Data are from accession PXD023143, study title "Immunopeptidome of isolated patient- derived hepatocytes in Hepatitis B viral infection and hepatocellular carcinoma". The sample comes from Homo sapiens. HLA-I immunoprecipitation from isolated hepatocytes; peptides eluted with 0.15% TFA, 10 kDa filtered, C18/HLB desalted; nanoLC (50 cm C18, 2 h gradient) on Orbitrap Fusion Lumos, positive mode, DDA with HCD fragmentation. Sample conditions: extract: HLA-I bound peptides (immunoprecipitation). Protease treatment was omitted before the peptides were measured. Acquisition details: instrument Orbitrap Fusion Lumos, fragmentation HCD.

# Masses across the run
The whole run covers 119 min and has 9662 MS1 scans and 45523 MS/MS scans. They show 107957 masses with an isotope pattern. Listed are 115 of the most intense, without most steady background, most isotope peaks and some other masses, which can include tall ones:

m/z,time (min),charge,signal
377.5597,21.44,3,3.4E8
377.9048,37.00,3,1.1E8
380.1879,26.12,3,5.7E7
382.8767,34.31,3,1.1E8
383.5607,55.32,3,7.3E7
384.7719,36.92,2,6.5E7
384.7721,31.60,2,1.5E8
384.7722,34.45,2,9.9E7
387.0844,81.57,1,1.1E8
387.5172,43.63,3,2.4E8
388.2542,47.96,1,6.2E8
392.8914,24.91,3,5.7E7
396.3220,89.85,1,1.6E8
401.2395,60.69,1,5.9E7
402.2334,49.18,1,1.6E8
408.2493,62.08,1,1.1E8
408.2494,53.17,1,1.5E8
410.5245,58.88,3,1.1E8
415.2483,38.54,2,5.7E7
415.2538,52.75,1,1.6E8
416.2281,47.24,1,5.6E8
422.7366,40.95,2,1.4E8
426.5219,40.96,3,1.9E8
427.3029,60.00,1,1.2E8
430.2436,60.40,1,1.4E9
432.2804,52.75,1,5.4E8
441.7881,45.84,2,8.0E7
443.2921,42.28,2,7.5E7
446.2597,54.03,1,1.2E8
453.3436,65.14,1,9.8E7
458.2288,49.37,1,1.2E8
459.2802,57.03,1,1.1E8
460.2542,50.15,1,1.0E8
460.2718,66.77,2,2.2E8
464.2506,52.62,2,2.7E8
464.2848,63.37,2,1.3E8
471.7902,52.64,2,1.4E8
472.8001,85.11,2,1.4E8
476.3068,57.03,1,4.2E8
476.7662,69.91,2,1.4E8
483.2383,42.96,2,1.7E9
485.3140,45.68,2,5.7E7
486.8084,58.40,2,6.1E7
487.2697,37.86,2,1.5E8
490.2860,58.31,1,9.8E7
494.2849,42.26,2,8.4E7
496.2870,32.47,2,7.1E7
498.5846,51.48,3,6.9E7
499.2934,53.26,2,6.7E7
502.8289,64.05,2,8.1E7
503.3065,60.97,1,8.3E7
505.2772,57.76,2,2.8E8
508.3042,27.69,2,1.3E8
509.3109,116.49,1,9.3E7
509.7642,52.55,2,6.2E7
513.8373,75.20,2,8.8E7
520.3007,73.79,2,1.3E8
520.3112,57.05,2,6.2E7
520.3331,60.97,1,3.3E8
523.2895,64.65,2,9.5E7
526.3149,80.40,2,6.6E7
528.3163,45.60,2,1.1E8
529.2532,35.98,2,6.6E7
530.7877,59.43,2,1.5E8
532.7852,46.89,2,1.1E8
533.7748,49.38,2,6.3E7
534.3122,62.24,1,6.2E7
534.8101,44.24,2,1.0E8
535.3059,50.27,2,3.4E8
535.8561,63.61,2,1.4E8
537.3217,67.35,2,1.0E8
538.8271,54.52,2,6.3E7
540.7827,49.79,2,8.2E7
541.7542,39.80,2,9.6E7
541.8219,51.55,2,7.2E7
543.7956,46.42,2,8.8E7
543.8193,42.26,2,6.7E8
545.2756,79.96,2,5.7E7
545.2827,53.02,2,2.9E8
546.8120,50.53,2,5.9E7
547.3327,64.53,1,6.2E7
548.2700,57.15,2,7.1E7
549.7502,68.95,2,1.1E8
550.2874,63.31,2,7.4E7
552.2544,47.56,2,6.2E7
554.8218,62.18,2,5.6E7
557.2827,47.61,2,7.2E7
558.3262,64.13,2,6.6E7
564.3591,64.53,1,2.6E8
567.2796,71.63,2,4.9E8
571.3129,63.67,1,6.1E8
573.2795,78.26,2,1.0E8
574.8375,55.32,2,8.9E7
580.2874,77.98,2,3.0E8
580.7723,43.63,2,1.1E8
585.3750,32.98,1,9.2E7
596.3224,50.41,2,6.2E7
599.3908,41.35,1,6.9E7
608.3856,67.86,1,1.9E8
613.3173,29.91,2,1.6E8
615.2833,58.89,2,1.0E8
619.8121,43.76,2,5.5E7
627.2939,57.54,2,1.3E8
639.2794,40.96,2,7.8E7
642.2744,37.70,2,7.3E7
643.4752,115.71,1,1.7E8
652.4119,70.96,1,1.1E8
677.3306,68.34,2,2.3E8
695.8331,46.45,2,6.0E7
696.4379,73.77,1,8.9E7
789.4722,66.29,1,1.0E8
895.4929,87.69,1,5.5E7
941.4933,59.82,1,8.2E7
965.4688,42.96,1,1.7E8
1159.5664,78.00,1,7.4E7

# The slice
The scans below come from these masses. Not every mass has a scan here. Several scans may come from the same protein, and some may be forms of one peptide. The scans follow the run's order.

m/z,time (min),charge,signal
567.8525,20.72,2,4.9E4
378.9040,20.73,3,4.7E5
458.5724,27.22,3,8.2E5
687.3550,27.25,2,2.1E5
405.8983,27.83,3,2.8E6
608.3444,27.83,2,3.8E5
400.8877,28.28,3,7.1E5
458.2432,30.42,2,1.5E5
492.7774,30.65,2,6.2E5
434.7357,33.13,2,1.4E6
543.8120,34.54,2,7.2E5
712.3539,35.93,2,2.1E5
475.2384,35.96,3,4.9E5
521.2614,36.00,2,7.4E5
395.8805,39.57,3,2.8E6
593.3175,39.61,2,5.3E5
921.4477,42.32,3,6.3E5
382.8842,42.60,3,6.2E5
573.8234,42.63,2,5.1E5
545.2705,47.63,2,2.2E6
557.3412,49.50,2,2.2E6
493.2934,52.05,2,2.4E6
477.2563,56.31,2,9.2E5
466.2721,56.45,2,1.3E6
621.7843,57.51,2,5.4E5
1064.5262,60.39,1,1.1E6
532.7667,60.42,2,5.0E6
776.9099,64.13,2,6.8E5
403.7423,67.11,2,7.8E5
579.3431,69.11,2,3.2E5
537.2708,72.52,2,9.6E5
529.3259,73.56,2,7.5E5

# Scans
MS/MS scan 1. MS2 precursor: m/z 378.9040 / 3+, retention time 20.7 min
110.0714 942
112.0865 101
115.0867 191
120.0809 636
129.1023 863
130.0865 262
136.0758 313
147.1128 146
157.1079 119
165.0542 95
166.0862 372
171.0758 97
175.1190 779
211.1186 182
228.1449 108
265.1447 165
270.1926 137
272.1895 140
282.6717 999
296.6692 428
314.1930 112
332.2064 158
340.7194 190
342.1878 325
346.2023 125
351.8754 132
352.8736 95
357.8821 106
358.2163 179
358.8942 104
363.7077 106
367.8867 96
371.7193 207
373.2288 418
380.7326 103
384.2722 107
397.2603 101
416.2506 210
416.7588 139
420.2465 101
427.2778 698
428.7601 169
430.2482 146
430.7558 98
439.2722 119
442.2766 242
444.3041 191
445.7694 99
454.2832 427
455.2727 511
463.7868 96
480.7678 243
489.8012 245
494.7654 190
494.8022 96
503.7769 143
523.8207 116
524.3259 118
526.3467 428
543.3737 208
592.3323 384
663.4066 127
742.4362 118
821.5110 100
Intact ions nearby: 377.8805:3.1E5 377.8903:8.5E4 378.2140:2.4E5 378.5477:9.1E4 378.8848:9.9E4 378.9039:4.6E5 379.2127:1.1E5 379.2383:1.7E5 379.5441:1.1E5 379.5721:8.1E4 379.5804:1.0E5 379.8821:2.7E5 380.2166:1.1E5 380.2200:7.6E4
Fragment matches:
110.07 → Imm-H
112.09 → Imm-R-NH3
157.11 → y1-H2O
175.12 → y1
211.12 → b2-NH3
228.14 → b2
270.19 → int. IR
272.19 → y4++
296.67 → b5++
314.19 → a3
332.21 → y5-NH3++
340.72 → y5++
342.19 → b3
346.20 → b6++
373.23 → precursor-NH3+++
397.26 → y6++
427.28 → y3-NH3
444.30 → y3
445.77 → y7-NH3++
454.28 → y7++
455.27 → b4
523.82 → y8-NH3++
524.33 → y8-NH3++ M+1
526.35 → y4-NH3
543.37 → y4
592.33 → b5
663.41 → y5-NH3
Sequences that fit:
1. ARNIHVIRR, 99%

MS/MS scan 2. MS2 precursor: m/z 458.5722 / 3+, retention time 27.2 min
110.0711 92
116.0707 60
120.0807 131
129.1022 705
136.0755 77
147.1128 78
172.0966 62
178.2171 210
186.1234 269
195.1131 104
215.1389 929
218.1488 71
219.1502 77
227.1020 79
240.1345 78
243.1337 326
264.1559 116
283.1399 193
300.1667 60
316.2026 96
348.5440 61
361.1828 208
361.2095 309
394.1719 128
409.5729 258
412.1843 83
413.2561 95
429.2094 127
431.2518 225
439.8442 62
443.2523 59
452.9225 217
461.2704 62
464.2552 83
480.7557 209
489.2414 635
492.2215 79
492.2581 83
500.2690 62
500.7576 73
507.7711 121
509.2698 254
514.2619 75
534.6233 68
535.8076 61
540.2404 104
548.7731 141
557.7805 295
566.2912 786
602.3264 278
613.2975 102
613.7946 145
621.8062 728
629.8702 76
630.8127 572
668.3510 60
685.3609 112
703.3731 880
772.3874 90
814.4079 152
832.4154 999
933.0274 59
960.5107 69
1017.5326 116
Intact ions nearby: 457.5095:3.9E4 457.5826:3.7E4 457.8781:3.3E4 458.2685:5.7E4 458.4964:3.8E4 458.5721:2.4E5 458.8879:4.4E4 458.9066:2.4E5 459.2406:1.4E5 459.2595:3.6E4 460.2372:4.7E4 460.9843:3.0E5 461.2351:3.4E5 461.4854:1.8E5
Fragment matches:
186.12 → int. GK
215.14 → a2
243.13 → b2
300.17 → int. NGK
361.18 → y3
429.21 → int. ENGK
480.76 → y8++
489.24 → y4
500.27 → y9-H2O++
500.76 → y9-NH3++
509.27 → y9++
557.78 → y10-NH3++
566.29 → y10++
602.33 → y5
621.81 → y11-H2O++
630.81 → y11++
685.36 → y6-H2O
703.37 → y6
772.39 → b7
814.41 → y7-H2O
832.42 → y7
960.51 → y8
1017.53 → y9
Sequences that fit:
1. LENGKETLQRAD, 99%

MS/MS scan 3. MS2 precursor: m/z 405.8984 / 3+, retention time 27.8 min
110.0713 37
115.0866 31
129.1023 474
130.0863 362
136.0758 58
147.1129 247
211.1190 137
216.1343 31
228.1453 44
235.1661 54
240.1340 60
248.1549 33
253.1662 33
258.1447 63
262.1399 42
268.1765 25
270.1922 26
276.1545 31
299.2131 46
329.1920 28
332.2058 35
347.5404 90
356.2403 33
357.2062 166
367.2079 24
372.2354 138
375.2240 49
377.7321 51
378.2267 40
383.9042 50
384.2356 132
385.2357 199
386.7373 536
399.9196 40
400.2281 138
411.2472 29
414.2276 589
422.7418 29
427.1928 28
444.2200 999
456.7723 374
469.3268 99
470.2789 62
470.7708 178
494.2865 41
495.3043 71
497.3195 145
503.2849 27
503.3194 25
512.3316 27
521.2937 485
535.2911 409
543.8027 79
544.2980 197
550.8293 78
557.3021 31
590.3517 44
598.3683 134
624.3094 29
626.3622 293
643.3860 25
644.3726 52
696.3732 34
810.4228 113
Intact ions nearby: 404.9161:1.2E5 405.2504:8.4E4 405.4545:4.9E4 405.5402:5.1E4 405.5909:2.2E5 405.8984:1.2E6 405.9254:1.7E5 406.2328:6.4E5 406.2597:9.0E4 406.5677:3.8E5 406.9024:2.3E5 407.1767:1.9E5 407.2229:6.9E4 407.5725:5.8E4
Fragment matches:
129.10 → y1-H2O
130.09 → y1-NH3
147.11 → y1
211.12 → b2-NH3
228.15 → b2
258.14 → y2-H2O
270.19 → int. LR
276.15 → y2
329.19 → b3
357.21 → b6++
377.73 → y6-H2O++
378.23 → y6-NH3++
384.24 → int. LRN
386.74 → y6++
414.23 → b7++
427.19 → b4-NH3
444.22 → b4
470.77 → b8++
497.32 → int. LRNI
503.28 → y4
535.29 → b9++
557.30 → b5
696.37 → b6-NH3
810.42 → b7-NH3
Sequences that fit:
1. ARTDLRNIEK, 99%
Probable co-eluting peptide: KRINLSKIDK, charge 3, m/z 405.59; its peaks: y2 262.14, y3 375.22, y4 503.32, b4 512.33, y5 590.35

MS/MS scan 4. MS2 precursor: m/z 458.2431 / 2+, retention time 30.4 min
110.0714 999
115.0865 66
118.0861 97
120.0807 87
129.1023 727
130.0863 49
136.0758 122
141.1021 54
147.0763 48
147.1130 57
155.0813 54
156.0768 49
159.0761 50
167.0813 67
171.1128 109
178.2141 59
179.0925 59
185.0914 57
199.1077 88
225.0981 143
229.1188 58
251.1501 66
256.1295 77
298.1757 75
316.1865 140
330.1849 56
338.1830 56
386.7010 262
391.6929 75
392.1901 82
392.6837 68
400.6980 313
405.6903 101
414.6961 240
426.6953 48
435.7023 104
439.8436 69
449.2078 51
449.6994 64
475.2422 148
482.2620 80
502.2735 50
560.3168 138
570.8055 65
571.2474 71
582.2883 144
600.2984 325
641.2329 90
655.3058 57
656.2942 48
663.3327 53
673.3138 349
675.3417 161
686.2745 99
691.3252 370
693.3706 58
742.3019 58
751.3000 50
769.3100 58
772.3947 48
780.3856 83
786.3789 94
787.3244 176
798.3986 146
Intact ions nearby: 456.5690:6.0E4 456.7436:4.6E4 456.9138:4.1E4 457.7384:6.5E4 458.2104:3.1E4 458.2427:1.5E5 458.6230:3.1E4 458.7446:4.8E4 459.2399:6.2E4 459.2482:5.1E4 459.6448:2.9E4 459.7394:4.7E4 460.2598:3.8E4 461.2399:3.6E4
Fragment matches:
118.09 → y1
199.11 → b2-NH3
298.18 → y3-H2O
316.19 → y3
482.26 → y5-H2O
582.29 → b6-H2O
600.30 → b6
780.39 → b8-H2O
798.40 → b8
Sequences that fit:
1. KSAEPSPTV, 35%

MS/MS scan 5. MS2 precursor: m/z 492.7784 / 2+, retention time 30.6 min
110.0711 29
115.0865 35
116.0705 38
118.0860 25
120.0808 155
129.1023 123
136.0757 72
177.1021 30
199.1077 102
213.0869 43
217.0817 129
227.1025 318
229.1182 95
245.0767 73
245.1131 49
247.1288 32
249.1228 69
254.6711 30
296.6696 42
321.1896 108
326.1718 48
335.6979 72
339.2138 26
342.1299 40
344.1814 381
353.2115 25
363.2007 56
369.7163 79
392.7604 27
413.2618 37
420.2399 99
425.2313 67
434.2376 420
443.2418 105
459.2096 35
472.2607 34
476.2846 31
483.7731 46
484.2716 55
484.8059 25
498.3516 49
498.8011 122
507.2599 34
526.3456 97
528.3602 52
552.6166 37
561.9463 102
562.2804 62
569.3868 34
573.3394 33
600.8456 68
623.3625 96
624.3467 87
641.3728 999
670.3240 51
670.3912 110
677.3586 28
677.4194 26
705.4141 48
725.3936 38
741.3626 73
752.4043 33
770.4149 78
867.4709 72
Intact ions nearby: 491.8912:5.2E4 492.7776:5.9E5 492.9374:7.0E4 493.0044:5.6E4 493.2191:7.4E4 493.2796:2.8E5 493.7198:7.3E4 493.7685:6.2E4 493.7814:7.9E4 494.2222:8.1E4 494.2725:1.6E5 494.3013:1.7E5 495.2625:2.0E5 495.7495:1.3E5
Fragment matches:
118.09 → y1
199.11 → int. PE-CO
213.09 → int. DP
227.10 → int. PE
229.12 → y2-H2O
247.13 → y2
254.67 → b4-H2O++
321.19 → b5++
326.17 → y3-H2O
342.13 → int. DPE
344.18 → y3
369.72 → b6++
413.26 → b3
425.23 → b7-H2O++
434.24 → b7++
459.21 → y4
483.77 → precursor-H2O++
484.27 → precursor-H2O++ M+1
498.35 → a4
526.35 → b4
623.36 → b5-H2O
624.35 → b5-NH3
641.37 → b5
867.47 → b7
Sequences that fit:
1. RQKIDPEV, 90%

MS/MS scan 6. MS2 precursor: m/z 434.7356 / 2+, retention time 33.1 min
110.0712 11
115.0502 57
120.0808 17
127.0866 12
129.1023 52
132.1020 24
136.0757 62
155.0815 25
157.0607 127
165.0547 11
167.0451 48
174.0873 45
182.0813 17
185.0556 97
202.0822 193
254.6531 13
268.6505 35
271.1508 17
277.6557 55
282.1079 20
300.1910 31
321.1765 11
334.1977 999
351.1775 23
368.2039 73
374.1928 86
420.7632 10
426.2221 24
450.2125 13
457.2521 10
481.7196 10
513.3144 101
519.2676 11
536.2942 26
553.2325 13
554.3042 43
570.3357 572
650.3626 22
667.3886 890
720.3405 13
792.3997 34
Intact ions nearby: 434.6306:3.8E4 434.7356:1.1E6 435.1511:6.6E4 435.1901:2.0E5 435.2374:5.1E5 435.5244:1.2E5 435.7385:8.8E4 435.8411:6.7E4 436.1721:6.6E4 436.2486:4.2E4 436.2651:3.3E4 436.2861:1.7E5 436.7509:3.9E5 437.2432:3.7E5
Fragment matches:
115.05 → int. GG
127.09 → int. PG-CO
132.10 → y1
155.08 → int. PG
174.09 → a2
185.06 → b2-NH3
202.08 → b2
271.15 → int. GGR
282.11 → b3-NH3
300.19 → y3
334.20 → y7++
368.20 → int. PGGR
426.22 → precursor-NH3++
513.31 → y5
536.29 → int. PGGRPA
570.34 → y6
650.36 → y7-NH3
667.39 → y7
720.34 → b8-NH3
Sequences that fit:
1. SNPGGRPAL, 99%

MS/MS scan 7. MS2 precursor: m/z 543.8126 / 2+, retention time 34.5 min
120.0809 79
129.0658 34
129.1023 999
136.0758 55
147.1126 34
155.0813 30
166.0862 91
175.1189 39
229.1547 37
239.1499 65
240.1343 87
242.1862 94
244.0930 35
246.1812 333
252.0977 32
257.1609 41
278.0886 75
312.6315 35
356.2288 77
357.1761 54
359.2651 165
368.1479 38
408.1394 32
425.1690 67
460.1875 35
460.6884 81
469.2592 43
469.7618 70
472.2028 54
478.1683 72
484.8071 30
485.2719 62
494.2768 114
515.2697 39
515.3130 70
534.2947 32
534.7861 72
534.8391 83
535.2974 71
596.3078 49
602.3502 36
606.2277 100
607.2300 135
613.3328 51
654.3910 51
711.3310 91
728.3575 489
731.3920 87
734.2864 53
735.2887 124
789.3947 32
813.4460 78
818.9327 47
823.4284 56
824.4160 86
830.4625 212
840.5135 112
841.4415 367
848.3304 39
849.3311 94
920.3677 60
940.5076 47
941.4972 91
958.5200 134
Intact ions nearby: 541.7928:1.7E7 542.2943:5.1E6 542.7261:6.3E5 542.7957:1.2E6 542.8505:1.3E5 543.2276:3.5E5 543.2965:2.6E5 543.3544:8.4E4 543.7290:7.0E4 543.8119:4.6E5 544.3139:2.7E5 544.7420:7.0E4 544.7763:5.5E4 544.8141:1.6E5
Fragment matches:
229.15 → y2-NH3
239.15 → b2-H2O
240.13 → b2-NH3
242.19 → int. IK
244.09 → int. QD
246.18 → y2
257.16 → b2
356.23 → b3
357.18 → int. QVE
359.27 → y3
472.20 → int. VEQD
485.27 → b4
535.30 → precursor-NH3++
596.31 → b5-NH3
602.35 → y5
613.33 → b5
711.33 → b6-NH3
728.36 → b6
731.39 → y6
813.45 → a7
823.43 → b7-H2O
824.42 → b7-NH3
830.46 → y7
841.44 → b7
940.51 → y8-H2O
941.50 → y8-NH3
958.52 → y8
Sequences that fit:
1. KQVEQDIKV, 99%

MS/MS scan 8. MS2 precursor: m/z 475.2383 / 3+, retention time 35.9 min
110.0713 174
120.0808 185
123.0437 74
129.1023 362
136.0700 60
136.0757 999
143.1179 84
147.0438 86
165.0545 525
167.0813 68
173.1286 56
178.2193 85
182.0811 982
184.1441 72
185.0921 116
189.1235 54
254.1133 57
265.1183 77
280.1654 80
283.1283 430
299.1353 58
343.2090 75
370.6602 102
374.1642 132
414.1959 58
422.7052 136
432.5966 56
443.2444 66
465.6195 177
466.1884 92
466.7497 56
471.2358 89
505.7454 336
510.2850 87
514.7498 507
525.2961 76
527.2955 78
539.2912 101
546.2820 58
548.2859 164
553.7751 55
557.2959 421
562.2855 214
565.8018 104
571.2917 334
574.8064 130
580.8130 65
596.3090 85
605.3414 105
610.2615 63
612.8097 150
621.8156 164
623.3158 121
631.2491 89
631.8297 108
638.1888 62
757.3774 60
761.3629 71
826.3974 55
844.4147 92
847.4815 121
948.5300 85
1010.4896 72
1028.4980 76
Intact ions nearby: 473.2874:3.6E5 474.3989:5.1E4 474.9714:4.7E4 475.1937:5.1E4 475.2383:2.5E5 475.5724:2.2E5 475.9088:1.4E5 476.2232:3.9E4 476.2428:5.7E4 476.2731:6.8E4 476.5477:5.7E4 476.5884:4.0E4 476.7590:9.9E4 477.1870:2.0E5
Fragment matches:
136.08 → Imm-Y
167.08 → int. SP-H2O
182.08 → y1
185.09 → int. SP
265.12 → y2-H2O
283.13 → y2
299.14 → int. PNS
414.20 → b7-NH3++
422.71 → b7++
471.24 → b8++
505.75 → b9-H2O++
514.75 → b9++
546.28 → b4
562.29 → y5-H2O
571.29 → b10++
612.81 → b11-H2O++
621.82 → b11++
757.38 → b6
826.40 → b7-H2O
844.41 → b7
1010.49 → b9-H2O
1028.50 → b9
Sequences that fit:
1. KRM[+15.9949]NPNSPSITY, 99%

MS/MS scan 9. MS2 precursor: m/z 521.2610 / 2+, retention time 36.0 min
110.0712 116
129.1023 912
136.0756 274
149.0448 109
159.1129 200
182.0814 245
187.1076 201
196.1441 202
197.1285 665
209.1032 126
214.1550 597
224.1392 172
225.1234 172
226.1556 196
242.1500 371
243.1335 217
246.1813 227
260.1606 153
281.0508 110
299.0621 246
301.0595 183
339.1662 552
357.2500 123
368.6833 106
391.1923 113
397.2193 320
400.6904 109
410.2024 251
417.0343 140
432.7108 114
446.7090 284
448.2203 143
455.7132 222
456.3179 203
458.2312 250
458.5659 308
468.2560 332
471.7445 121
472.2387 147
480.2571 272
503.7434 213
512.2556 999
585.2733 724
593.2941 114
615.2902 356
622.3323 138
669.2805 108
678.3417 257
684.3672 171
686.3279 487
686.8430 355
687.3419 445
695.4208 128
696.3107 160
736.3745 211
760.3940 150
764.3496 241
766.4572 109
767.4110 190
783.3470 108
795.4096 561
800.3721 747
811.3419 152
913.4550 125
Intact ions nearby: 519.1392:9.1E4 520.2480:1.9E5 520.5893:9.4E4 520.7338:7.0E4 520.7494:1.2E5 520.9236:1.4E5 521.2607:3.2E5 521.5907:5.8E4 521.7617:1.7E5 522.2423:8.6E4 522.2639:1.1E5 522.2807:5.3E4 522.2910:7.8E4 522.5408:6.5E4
Fragment matches:
110.07 → Imm-H
209.10 → int. AH
214.16 → a2
224.14 → b2-H2O
225.12 → b2-NH3
242.15 → b2
243.13 → y2-NH3
260.16 → y2
339.17 → b3-NH3
397.22 → y3
400.69 → y7++
410.20 → b4-NH3
446.71 → b8-H2O++
455.71 → b8++
468.26 → y4
512.26 → precursor-H2O++
615.29 → y5
622.33 → y6-CH4SO
686.33 → y6
736.37 → y7-CH4SO
764.35 → b7-H2O
783.35 → y7-NH3
800.37 → y7
913.46 → y8
Sequences that fit:
1. QLNAM[+15.9949]AHQI, 99%

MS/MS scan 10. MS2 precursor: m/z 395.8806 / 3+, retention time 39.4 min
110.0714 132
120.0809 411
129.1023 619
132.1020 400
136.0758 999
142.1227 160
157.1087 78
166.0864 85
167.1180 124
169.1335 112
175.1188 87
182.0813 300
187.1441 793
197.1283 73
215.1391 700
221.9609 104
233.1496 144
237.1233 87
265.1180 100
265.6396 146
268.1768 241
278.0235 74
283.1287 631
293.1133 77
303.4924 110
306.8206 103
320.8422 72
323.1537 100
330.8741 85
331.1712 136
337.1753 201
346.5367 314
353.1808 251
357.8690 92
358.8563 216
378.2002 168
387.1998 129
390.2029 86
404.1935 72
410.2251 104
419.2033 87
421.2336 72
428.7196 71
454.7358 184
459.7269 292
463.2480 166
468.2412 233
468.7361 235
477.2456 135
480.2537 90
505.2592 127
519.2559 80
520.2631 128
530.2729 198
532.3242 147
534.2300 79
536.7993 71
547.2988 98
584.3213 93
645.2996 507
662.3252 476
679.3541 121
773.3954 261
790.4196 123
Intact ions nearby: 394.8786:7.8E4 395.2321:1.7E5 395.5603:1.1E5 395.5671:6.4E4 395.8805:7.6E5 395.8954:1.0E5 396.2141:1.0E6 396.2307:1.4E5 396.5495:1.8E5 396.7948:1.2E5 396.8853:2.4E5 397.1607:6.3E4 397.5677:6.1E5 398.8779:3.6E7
Fragment matches:
120.08 → Imm-F
132.10 → y1
136.08 → Imm-Y
215.14 → y2-H2O
233.15 → y2
237.12 → int. YT-CO
265.12 → int. YT
265.64 → b4-NH3++
268.18 → b2-NH3
323.15 → b5-NH3++
353.18 → y8+++
378.20 → y3-H2O
387.20 → b6-NH3++
390.20 → precursor-NH3+++
419.20 → int. RFD
468.24 → b7-H2O++
468.74 → b7-NH3++
477.25 → b7++
519.26 → b8-NH3++
520.26 → y8-H2O++
530.27 → b4-NH3
534.23 → int. RFDD
547.30 → b4
645.30 → b5-NH3
662.33 → b5
773.40 → b6-NH3
790.42 → b6
Sequences that fit:
1. KRFDDKYTL, 99%

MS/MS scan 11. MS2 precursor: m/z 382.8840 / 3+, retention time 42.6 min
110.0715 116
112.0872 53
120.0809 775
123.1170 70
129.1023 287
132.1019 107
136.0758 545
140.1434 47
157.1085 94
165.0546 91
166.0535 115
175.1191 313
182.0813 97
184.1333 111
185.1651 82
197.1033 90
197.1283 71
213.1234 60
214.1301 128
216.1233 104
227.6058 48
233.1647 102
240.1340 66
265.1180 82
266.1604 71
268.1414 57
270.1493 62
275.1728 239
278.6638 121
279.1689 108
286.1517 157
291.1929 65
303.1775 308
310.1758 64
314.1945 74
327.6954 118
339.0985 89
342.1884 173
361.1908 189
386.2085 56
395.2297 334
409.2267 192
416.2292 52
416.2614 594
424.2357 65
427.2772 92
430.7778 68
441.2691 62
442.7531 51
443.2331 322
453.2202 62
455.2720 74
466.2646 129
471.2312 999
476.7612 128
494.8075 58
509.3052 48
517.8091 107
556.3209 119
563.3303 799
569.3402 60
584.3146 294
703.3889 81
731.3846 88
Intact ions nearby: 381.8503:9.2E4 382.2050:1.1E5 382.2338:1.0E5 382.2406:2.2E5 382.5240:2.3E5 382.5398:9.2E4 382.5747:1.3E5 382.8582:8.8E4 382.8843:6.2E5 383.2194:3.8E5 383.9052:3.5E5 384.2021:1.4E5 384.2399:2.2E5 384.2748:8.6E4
Fragment matches:
112.09 → Imm-R-NH3
120.08 → Imm-F
157.11 → y1-H2O
175.12 → y1
197.10 → b2-NH3
214.13 → b2
227.61 → b4-NH3++
286.15 → y2-NH3
303.18 → y2
314.19 → a3
342.19 → b3
416.26 → y3
443.23 → a4
453.22 → b4-H2O
471.23 → b4
556.32 → a5
563.33 → y4
584.31 → b5
703.39 → a6
731.38 → b6
Sequences that fit:
1. GRQEIFLQR, 99%

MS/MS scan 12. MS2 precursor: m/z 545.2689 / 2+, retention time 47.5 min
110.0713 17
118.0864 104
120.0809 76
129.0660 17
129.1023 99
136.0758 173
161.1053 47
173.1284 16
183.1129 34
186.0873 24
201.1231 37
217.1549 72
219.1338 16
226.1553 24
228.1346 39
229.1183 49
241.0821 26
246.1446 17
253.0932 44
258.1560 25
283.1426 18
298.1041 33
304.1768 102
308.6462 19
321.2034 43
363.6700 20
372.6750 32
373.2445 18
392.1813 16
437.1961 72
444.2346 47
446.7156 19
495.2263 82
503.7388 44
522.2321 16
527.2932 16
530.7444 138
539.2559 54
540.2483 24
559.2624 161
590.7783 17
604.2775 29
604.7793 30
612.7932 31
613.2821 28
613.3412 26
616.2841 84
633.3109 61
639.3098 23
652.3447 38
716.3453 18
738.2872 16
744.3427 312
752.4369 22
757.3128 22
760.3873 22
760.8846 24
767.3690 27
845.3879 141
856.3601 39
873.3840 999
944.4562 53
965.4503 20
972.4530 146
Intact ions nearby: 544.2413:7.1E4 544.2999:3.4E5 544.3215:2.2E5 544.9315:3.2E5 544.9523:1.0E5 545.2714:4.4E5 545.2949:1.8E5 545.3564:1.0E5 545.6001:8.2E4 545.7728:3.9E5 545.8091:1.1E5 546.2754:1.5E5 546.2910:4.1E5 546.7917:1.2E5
Fragment matches:
118.09 → y1
186.09 → int. GQ
201.12 → int. EV-CO
217.15 → y2
229.12 → int. EV
258.16 → b2
308.65 → b5++
363.67 → b6-H2O++
372.68 → b6++
437.20 → b7++
444.23 → b3
559.26 → b4
616.28 → b5
716.35 → a6
744.34 → b6
845.39 → a7
856.36 → b7-NH3
873.38 → b7
944.46 → a8
972.45 → b8
Sequences that fit:
1. RTWDGQEVV, 99%

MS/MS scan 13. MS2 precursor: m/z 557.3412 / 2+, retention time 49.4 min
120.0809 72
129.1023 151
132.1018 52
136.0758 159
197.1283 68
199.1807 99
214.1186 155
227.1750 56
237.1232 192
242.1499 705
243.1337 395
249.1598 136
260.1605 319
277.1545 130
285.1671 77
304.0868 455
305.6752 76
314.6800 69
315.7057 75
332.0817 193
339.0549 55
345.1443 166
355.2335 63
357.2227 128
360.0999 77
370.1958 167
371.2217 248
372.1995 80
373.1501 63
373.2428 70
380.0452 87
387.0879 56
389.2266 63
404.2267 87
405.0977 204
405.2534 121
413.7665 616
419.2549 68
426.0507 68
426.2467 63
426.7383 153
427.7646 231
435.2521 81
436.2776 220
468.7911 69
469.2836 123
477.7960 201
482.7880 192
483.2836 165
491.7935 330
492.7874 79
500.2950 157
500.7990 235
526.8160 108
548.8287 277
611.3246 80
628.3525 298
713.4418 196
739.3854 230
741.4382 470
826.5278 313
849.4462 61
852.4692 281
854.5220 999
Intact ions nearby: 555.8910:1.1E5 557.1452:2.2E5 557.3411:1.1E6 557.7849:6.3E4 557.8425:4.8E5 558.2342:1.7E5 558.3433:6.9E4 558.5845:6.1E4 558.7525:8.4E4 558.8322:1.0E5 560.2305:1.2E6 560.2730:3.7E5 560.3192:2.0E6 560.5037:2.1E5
Fragment matches:
132.10 → y1
242.15 → y2-H2O
243.13 → y2-NH3
260.16 → y2
285.17 → b2
305.68 → b5-H2O++
314.68 → b5++
355.23 → y3-H2O
371.22 → b6++
372.20 → b3
373.24 → y3
419.25 → b7-NH3++
427.76 → b7++
482.79 → b8-H2O++
483.28 → b8-NH3++
491.79 → b8++
500.30 → b4
548.83 → precursor-NH3++
611.32 → b5-NH3
628.35 → b5
713.44 → a6
741.44 → b6
826.53 → a7
854.52 → b7
Sequences that fit:
1. RQSKQLLQL, 99%

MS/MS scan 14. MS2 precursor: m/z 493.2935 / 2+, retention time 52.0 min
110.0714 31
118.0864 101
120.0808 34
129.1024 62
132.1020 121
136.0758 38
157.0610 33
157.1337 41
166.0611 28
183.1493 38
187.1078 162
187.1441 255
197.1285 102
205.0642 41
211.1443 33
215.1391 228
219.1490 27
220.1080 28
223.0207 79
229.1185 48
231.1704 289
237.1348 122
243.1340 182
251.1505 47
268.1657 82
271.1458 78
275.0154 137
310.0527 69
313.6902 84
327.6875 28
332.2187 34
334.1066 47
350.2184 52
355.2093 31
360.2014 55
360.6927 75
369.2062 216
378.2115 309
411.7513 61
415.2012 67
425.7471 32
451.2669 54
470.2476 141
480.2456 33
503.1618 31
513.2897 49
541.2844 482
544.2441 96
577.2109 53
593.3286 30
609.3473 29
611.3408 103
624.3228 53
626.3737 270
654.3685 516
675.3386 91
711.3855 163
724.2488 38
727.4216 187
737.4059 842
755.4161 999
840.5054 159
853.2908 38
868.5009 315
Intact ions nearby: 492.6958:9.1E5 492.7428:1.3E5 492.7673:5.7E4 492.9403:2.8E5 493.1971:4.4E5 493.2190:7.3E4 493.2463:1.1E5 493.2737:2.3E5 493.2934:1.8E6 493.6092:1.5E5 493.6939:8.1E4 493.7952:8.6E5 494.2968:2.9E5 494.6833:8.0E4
Fragment matches:
118.09 → y1
187.14 → int. IT-CO
197.13 → int. IT-H2O
215.14 → int. IT
231.17 → y2
271.15 → b5++
327.69 → b6++
332.22 → y3
369.21 → b7-H2O++
378.21 → b7++
425.75 → b8-H2O++
470.25 → b4
513.29 → a5
541.28 → b5
626.37 → a6
654.37 → b6
727.42 → a7
737.41 → b7-H2O
755.42 → b7
840.51 → a8
868.50 → b8
Sequences that fit:
1. RQGQAITLV, 99%

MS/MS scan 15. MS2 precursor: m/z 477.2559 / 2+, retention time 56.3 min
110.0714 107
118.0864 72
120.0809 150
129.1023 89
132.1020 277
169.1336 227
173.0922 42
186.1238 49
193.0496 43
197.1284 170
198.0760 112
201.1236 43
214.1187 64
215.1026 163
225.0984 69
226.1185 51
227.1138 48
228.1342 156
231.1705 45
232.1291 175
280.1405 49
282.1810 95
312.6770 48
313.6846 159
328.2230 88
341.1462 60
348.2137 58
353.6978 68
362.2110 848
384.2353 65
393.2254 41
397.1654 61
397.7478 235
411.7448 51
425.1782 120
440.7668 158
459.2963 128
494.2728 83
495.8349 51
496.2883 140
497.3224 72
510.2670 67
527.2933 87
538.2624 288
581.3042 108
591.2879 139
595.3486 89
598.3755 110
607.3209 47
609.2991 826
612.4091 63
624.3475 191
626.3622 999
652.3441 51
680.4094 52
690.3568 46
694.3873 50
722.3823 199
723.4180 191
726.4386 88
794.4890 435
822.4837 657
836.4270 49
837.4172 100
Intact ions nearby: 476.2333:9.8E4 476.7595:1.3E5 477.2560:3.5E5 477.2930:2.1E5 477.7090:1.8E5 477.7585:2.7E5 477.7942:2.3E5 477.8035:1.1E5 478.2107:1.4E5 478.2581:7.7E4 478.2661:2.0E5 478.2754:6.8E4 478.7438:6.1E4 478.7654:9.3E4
Fragment matches:
110.07 → Imm-H
118.09 → y1
214.12 → y2-H2O
215.10 → y2-NH3
225.10 → b2
232.13 → y2
425.18 → b4
510.27 → a5
538.26 → b5
581.30 → a6
591.29 → b6-H2O
609.30 → b6
694.39 → a7
722.38 → b7
836.43 → b8
Sequences that fit:
1. HSAELALNV, 99%

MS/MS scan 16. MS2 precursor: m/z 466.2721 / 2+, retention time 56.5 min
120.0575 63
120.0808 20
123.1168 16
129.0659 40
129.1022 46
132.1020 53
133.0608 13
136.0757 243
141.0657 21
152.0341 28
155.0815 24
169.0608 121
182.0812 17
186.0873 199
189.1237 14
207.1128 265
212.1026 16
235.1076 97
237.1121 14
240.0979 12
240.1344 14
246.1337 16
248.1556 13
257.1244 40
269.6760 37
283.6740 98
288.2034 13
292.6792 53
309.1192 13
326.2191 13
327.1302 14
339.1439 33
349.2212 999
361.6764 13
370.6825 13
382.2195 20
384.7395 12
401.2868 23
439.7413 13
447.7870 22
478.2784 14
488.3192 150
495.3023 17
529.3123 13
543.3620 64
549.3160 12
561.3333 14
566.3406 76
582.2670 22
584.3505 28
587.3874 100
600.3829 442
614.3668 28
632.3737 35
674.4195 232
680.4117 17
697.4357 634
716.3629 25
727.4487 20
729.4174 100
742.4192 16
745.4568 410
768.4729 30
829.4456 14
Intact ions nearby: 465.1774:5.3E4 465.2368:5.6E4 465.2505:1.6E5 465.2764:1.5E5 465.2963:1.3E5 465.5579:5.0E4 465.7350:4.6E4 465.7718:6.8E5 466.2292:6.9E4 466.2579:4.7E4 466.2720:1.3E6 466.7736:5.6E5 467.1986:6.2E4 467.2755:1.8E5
Fragment matches:
129.07 → int. GA
132.10 → y1
136.08 → Imm-Y
155.08 → int. PG
207.11 → a2
235.11 → b2
349.22 → y7++
382.22 → int. PGAR
384.74 → y8++
495.30 → int. PGARL
543.36 → y5
566.34 → int. PGARLA
600.38 → y6
680.41 → y7-NH3
697.44 → y7
768.47 → y8
Sequences that fit:
1. YAPGARLAL, 99%
Probable co-eluting peptide: GQASVSLRL, charge 2, m/z 465.77; its peaks: b2 186.09, b3 257.12, y2 288.20, y3 401.29, y4 488.32, y5 587.39, y6 674.42, y7 745.46

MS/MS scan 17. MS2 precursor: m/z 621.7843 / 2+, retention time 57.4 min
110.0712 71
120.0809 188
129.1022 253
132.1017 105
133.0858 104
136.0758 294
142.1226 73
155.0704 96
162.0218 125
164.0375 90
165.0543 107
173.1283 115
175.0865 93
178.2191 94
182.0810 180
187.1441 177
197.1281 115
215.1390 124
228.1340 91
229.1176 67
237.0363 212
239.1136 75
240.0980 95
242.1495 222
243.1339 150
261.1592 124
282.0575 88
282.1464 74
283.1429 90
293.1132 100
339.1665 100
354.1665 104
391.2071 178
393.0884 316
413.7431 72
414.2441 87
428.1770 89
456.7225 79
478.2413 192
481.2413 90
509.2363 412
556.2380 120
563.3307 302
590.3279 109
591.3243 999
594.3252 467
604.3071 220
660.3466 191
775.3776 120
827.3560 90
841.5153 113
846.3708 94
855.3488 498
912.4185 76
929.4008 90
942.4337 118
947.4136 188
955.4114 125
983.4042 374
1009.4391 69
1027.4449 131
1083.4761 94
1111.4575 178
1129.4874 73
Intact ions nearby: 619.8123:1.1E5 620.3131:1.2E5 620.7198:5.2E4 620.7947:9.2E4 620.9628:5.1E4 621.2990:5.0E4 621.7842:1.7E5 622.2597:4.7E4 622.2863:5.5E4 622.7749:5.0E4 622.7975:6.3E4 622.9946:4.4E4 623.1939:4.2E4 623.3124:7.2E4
Fragment matches: no ion series assigned
Sequences that fit: no peptide assigned

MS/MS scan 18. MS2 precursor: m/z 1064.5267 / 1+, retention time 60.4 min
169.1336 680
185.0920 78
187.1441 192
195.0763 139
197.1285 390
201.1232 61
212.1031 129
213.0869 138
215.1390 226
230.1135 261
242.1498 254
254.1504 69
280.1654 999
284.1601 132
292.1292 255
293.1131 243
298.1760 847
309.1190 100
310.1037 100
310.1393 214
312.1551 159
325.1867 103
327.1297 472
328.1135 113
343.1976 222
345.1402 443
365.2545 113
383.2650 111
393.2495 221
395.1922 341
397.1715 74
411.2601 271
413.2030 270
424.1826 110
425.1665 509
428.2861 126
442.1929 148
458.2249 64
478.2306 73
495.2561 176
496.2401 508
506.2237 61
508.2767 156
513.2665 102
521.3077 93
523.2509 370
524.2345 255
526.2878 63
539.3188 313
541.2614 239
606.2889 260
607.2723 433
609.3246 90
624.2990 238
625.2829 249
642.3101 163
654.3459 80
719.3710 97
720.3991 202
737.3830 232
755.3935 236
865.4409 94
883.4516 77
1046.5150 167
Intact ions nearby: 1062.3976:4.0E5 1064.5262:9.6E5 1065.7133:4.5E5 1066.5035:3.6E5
Fragment matches:
230.11 → b2
280.17 → int. PVT-H2O
292.13 → y2-H2O
298.18 → int. PVT
310.14 → y2
312.16 → int. DPV
325.19 → int. TLQ-H2O
343.20 → int. TLQ
345.14 → b3
411.26 → int. PVTL
413.20 → int. TDPV
424.18 → b4-H2O
425.17 → b4-NH3
442.19 → b4
513.27 → a5
523.25 → b5-H2O
524.23 → b5-NH3
539.32 → int. PVTLQ
541.26 → b5
624.30 → b6-H2O
625.28 → b6-NH3
642.31 → b6
720.40 → y6
737.38 → b7-H2O
755.39 → b7
865.44 → b8-H2O
883.45 → b8
1046.52 → precursor-H2O
Sequences that fit:
1. QTDPVTLQY, 99%

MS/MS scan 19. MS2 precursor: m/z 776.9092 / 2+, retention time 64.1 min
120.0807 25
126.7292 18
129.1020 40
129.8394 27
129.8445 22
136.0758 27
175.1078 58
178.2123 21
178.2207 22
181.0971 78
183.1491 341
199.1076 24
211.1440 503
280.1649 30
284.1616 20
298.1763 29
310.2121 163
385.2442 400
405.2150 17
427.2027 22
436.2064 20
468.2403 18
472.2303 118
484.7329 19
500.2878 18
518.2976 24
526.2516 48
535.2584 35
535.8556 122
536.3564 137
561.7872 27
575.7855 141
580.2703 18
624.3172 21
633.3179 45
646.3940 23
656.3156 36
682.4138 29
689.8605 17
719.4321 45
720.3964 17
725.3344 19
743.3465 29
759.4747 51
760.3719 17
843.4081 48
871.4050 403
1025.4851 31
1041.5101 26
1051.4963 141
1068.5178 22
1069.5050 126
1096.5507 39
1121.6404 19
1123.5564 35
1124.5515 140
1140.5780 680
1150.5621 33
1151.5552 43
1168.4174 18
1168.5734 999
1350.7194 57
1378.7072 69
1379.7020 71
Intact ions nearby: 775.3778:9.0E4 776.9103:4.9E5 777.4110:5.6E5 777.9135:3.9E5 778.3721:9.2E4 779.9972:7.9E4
Fragment matches:
175.11 → y2
181.10 → int. PT-H2O
183.15 → int. PI-CO
199.11 → int. PT
211.14 → int. PI
280.16 → int. PTV-H2O
298.18 → int. PTV
310.21 → int. VPI
385.24 → y4
427.20 → b7-H2O++
436.21 → b7++
472.23 → b3
484.73 → b8++
526.25 → b9-H2O++
535.26 → b9++
575.79 → b10-H2O++
624.32 → b11-H2O++
633.32 → b11++
656.32 → b5
682.41 → y7
689.86 → b12++
725.33 → b6-H2O
743.35 → b6
843.41 → a7
871.41 → b7
1041.51 → a9
1051.50 → b9-H2O
1069.51 → b9
1140.58 → a10
1150.56 → b10-H2O
1151.56 → b10-NH3
1168.57 → b10
1350.72 → a12
1378.71 → b12
1379.70 → b12 M+1
Sequences that fit:
1. RWEPSSQPTVPIVG, 99%

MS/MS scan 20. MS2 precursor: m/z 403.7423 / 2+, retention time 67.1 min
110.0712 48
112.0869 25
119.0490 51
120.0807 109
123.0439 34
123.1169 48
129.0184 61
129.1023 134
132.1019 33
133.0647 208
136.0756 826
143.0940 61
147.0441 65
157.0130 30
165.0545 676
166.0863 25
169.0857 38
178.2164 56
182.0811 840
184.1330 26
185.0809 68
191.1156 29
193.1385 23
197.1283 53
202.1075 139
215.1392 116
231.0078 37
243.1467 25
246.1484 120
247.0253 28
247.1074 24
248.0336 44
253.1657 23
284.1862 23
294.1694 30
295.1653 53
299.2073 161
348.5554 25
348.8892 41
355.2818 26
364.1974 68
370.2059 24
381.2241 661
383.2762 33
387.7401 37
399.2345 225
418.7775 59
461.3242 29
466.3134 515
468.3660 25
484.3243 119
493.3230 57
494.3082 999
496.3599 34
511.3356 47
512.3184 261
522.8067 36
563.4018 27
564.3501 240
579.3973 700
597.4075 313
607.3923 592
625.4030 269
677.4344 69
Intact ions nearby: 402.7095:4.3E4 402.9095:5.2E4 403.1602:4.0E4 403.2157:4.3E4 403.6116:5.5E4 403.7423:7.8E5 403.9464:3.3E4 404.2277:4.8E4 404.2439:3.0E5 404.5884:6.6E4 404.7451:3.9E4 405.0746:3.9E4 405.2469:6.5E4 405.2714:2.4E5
Fragment matches: no ion series assigned
Sequences that fit: unknown

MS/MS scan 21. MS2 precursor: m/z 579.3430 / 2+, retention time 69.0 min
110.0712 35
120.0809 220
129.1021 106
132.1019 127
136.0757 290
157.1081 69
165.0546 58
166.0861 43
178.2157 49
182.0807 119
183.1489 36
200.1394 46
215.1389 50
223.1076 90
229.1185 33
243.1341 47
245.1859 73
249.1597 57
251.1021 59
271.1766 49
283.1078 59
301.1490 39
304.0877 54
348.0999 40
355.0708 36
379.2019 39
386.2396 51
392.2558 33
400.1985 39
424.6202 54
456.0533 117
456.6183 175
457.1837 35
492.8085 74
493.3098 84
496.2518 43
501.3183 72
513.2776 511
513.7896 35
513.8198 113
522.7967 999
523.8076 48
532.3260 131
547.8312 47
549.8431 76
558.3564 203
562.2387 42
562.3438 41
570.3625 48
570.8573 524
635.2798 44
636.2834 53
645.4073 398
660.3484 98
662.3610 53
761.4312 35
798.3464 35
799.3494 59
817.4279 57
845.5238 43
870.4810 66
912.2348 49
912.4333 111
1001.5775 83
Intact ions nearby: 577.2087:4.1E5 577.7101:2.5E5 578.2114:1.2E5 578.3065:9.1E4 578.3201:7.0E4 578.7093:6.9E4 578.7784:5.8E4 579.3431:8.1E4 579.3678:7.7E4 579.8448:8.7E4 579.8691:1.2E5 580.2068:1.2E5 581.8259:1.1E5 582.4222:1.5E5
Fragment matches:
120.08 → Imm-F
132.10 → y1
271.18 → y2-NH3
379.20 → b6++
496.25 → b4-NH3
513.28 → b4
645.41 → y5
660.35 → b5
870.48 → b7
1001.58 → y8
Sequences that fit:
1. RQIDFPLRI, 99%

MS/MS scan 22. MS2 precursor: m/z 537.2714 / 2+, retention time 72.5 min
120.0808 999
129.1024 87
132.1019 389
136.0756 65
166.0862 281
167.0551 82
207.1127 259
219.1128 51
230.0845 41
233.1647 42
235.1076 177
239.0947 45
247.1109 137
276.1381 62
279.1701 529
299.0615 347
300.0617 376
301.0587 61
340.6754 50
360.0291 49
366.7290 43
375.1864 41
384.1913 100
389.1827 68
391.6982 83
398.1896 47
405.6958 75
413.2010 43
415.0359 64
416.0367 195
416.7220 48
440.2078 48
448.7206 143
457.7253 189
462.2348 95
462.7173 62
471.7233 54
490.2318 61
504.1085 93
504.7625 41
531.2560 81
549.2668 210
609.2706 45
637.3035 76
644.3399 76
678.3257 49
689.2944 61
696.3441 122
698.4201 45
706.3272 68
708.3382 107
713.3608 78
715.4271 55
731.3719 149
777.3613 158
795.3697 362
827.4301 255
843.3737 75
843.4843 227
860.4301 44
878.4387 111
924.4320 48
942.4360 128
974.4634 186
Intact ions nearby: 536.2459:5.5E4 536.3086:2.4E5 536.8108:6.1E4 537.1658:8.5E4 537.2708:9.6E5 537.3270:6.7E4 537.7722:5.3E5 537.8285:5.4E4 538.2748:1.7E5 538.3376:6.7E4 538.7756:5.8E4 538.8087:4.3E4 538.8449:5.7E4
Fragment matches:
120.08 → Imm-F
132.10 → y1
207.11 → int. SF-CO
219.11 → int. FA
235.11 → int. SF
247.11 → b2
276.14 → int. M[+15.9949]K
279.17 → y2
389.18 → b7-H2O++
398.19 → b7++
462.23 → a4
462.72 → b8-H2O++
471.72 → b8++
490.23 → b4
637.30 → b5
644.34 → b6-CH4SO
708.34 → b6
731.37 → b7-CH4SO
777.36 → b7-H2O
795.37 → b7
827.43 → y7
878.44 → b8-CH4SO
924.43 → b8-H2O
942.44 → b8
974.46 → y8
Sequences that fit:
1. VM[+15.9949]KDFASFL, 99%

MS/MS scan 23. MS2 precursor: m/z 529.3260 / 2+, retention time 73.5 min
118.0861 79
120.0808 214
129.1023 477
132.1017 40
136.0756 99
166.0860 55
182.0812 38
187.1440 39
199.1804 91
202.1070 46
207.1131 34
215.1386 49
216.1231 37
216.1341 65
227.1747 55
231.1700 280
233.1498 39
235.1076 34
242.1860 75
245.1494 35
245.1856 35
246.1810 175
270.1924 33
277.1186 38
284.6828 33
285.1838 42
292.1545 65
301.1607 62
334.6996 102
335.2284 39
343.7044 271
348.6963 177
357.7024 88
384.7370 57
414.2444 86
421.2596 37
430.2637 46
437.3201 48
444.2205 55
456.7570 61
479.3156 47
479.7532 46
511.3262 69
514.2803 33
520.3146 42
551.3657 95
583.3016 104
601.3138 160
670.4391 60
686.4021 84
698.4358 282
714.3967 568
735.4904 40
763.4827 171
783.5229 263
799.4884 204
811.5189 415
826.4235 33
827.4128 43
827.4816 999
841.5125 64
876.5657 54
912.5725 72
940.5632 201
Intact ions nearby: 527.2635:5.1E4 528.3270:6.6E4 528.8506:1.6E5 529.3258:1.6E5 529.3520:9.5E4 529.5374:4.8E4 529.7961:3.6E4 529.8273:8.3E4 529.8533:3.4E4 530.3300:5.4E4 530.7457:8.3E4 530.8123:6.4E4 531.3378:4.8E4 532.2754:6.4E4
Fragment matches:
118.09 → y1
231.17 → y2
270.19 → b2
292.15 → b5-H2O++
301.16 → b5++
348.70 → b6-H2O++
357.70 → b6++
414.24 → b7++
514.28 → b4
520.31 → precursor-H2O++
583.30 → b5-H2O
601.31 → b5
686.40 → a6
714.40 → b6
763.48 → b7-CH4SO
799.49 → a7
827.48 → b7
876.57 → b8-CH4SO
912.57 → a8
940.56 → b8
Sequences that fit:
1. RLPM[+15.9949]SIIIV, 99%

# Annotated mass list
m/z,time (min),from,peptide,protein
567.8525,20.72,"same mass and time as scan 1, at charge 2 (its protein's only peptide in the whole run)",ARNIHVIRR,GSS (rests on one peptide)
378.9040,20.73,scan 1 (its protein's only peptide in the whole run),ARNIHVIRR,GSS (rests on one peptide)
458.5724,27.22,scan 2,LENGKETLQRAD,HLA-H (or a close relative)
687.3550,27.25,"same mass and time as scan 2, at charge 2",LENGKETLQRAD,HLA-H (or a close relative)
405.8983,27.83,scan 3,ARTDLRNIEK,OSTF1
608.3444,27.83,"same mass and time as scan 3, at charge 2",ARTDLRNIEK,OSTF1
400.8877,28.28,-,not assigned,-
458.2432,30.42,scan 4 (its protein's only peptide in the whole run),KSAEPSPTV (only a guess),"PXN, if the peptide is right (rests on one peptide)"
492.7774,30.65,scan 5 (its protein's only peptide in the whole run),RQKIDPEV,PMM1 (rests on one peptide)
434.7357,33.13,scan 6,SNPGGRPAL,PLXNA1
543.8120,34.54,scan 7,KQVEQDIKV,TRIM24
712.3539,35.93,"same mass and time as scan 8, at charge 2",KRM[+15.9949]NPNSPSITY,ERH
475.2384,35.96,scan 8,KRM[+15.9949]NPNSPSITY,ERH
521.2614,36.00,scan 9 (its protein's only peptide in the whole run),QLNAM[+15.9949]AHQI,AMFR (rests on one peptide)
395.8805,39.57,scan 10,KRFDDKYTL,SPCS2
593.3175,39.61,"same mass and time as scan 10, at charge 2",KRFDDKYTL,SPCS2
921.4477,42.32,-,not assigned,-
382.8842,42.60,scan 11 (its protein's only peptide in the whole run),GRQEIFLQR,PAQR8 (rests on one peptide)
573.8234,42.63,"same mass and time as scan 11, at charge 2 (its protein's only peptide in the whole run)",GRQEIFLQR,PAQR8 (rests on one peptide)
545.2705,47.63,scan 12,RTWDGQEVV,GIMAP8
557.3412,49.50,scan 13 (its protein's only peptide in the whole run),RQSKQLLQL,DFFA (rests on one peptide)
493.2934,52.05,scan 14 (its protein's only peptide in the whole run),RQGQAITLV,DDX49 (rests on one peptide)
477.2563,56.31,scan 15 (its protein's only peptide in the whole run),HSAELALNV,CCNH (rests on one peptide)
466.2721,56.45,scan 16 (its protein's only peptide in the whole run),YAPGARLAL,MAST3 (rests on one peptide)
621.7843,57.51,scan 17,not assigned,-
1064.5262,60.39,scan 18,QTDPVTLQY,HELZ2
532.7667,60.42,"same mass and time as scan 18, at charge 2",QTDPVTLQY,HELZ2
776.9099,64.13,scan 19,RWEPSSQPTVPIVG,HLA-H
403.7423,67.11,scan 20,not assigned,-
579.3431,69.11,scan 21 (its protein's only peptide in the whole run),RQIDFPLRI,IGF2BP2 (rests on one peptide)
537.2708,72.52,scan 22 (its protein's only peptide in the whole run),VM[+15.9949]KDFASFL,DDX60L (rests on one peptide)
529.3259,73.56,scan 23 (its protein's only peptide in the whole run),RLPM[+15.9949]SIIIV,CPNE3 (or a close relative) (rests on one peptide)

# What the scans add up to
- Scans 2 and 19: 2 peptides of Putative HLA class I histocompatibility antigen, alpha chain H (HLA-H, P01893). These scans cover residues 196-207 and 297-310 of its 362 residues. 1 of the peptides could also come from a close relative.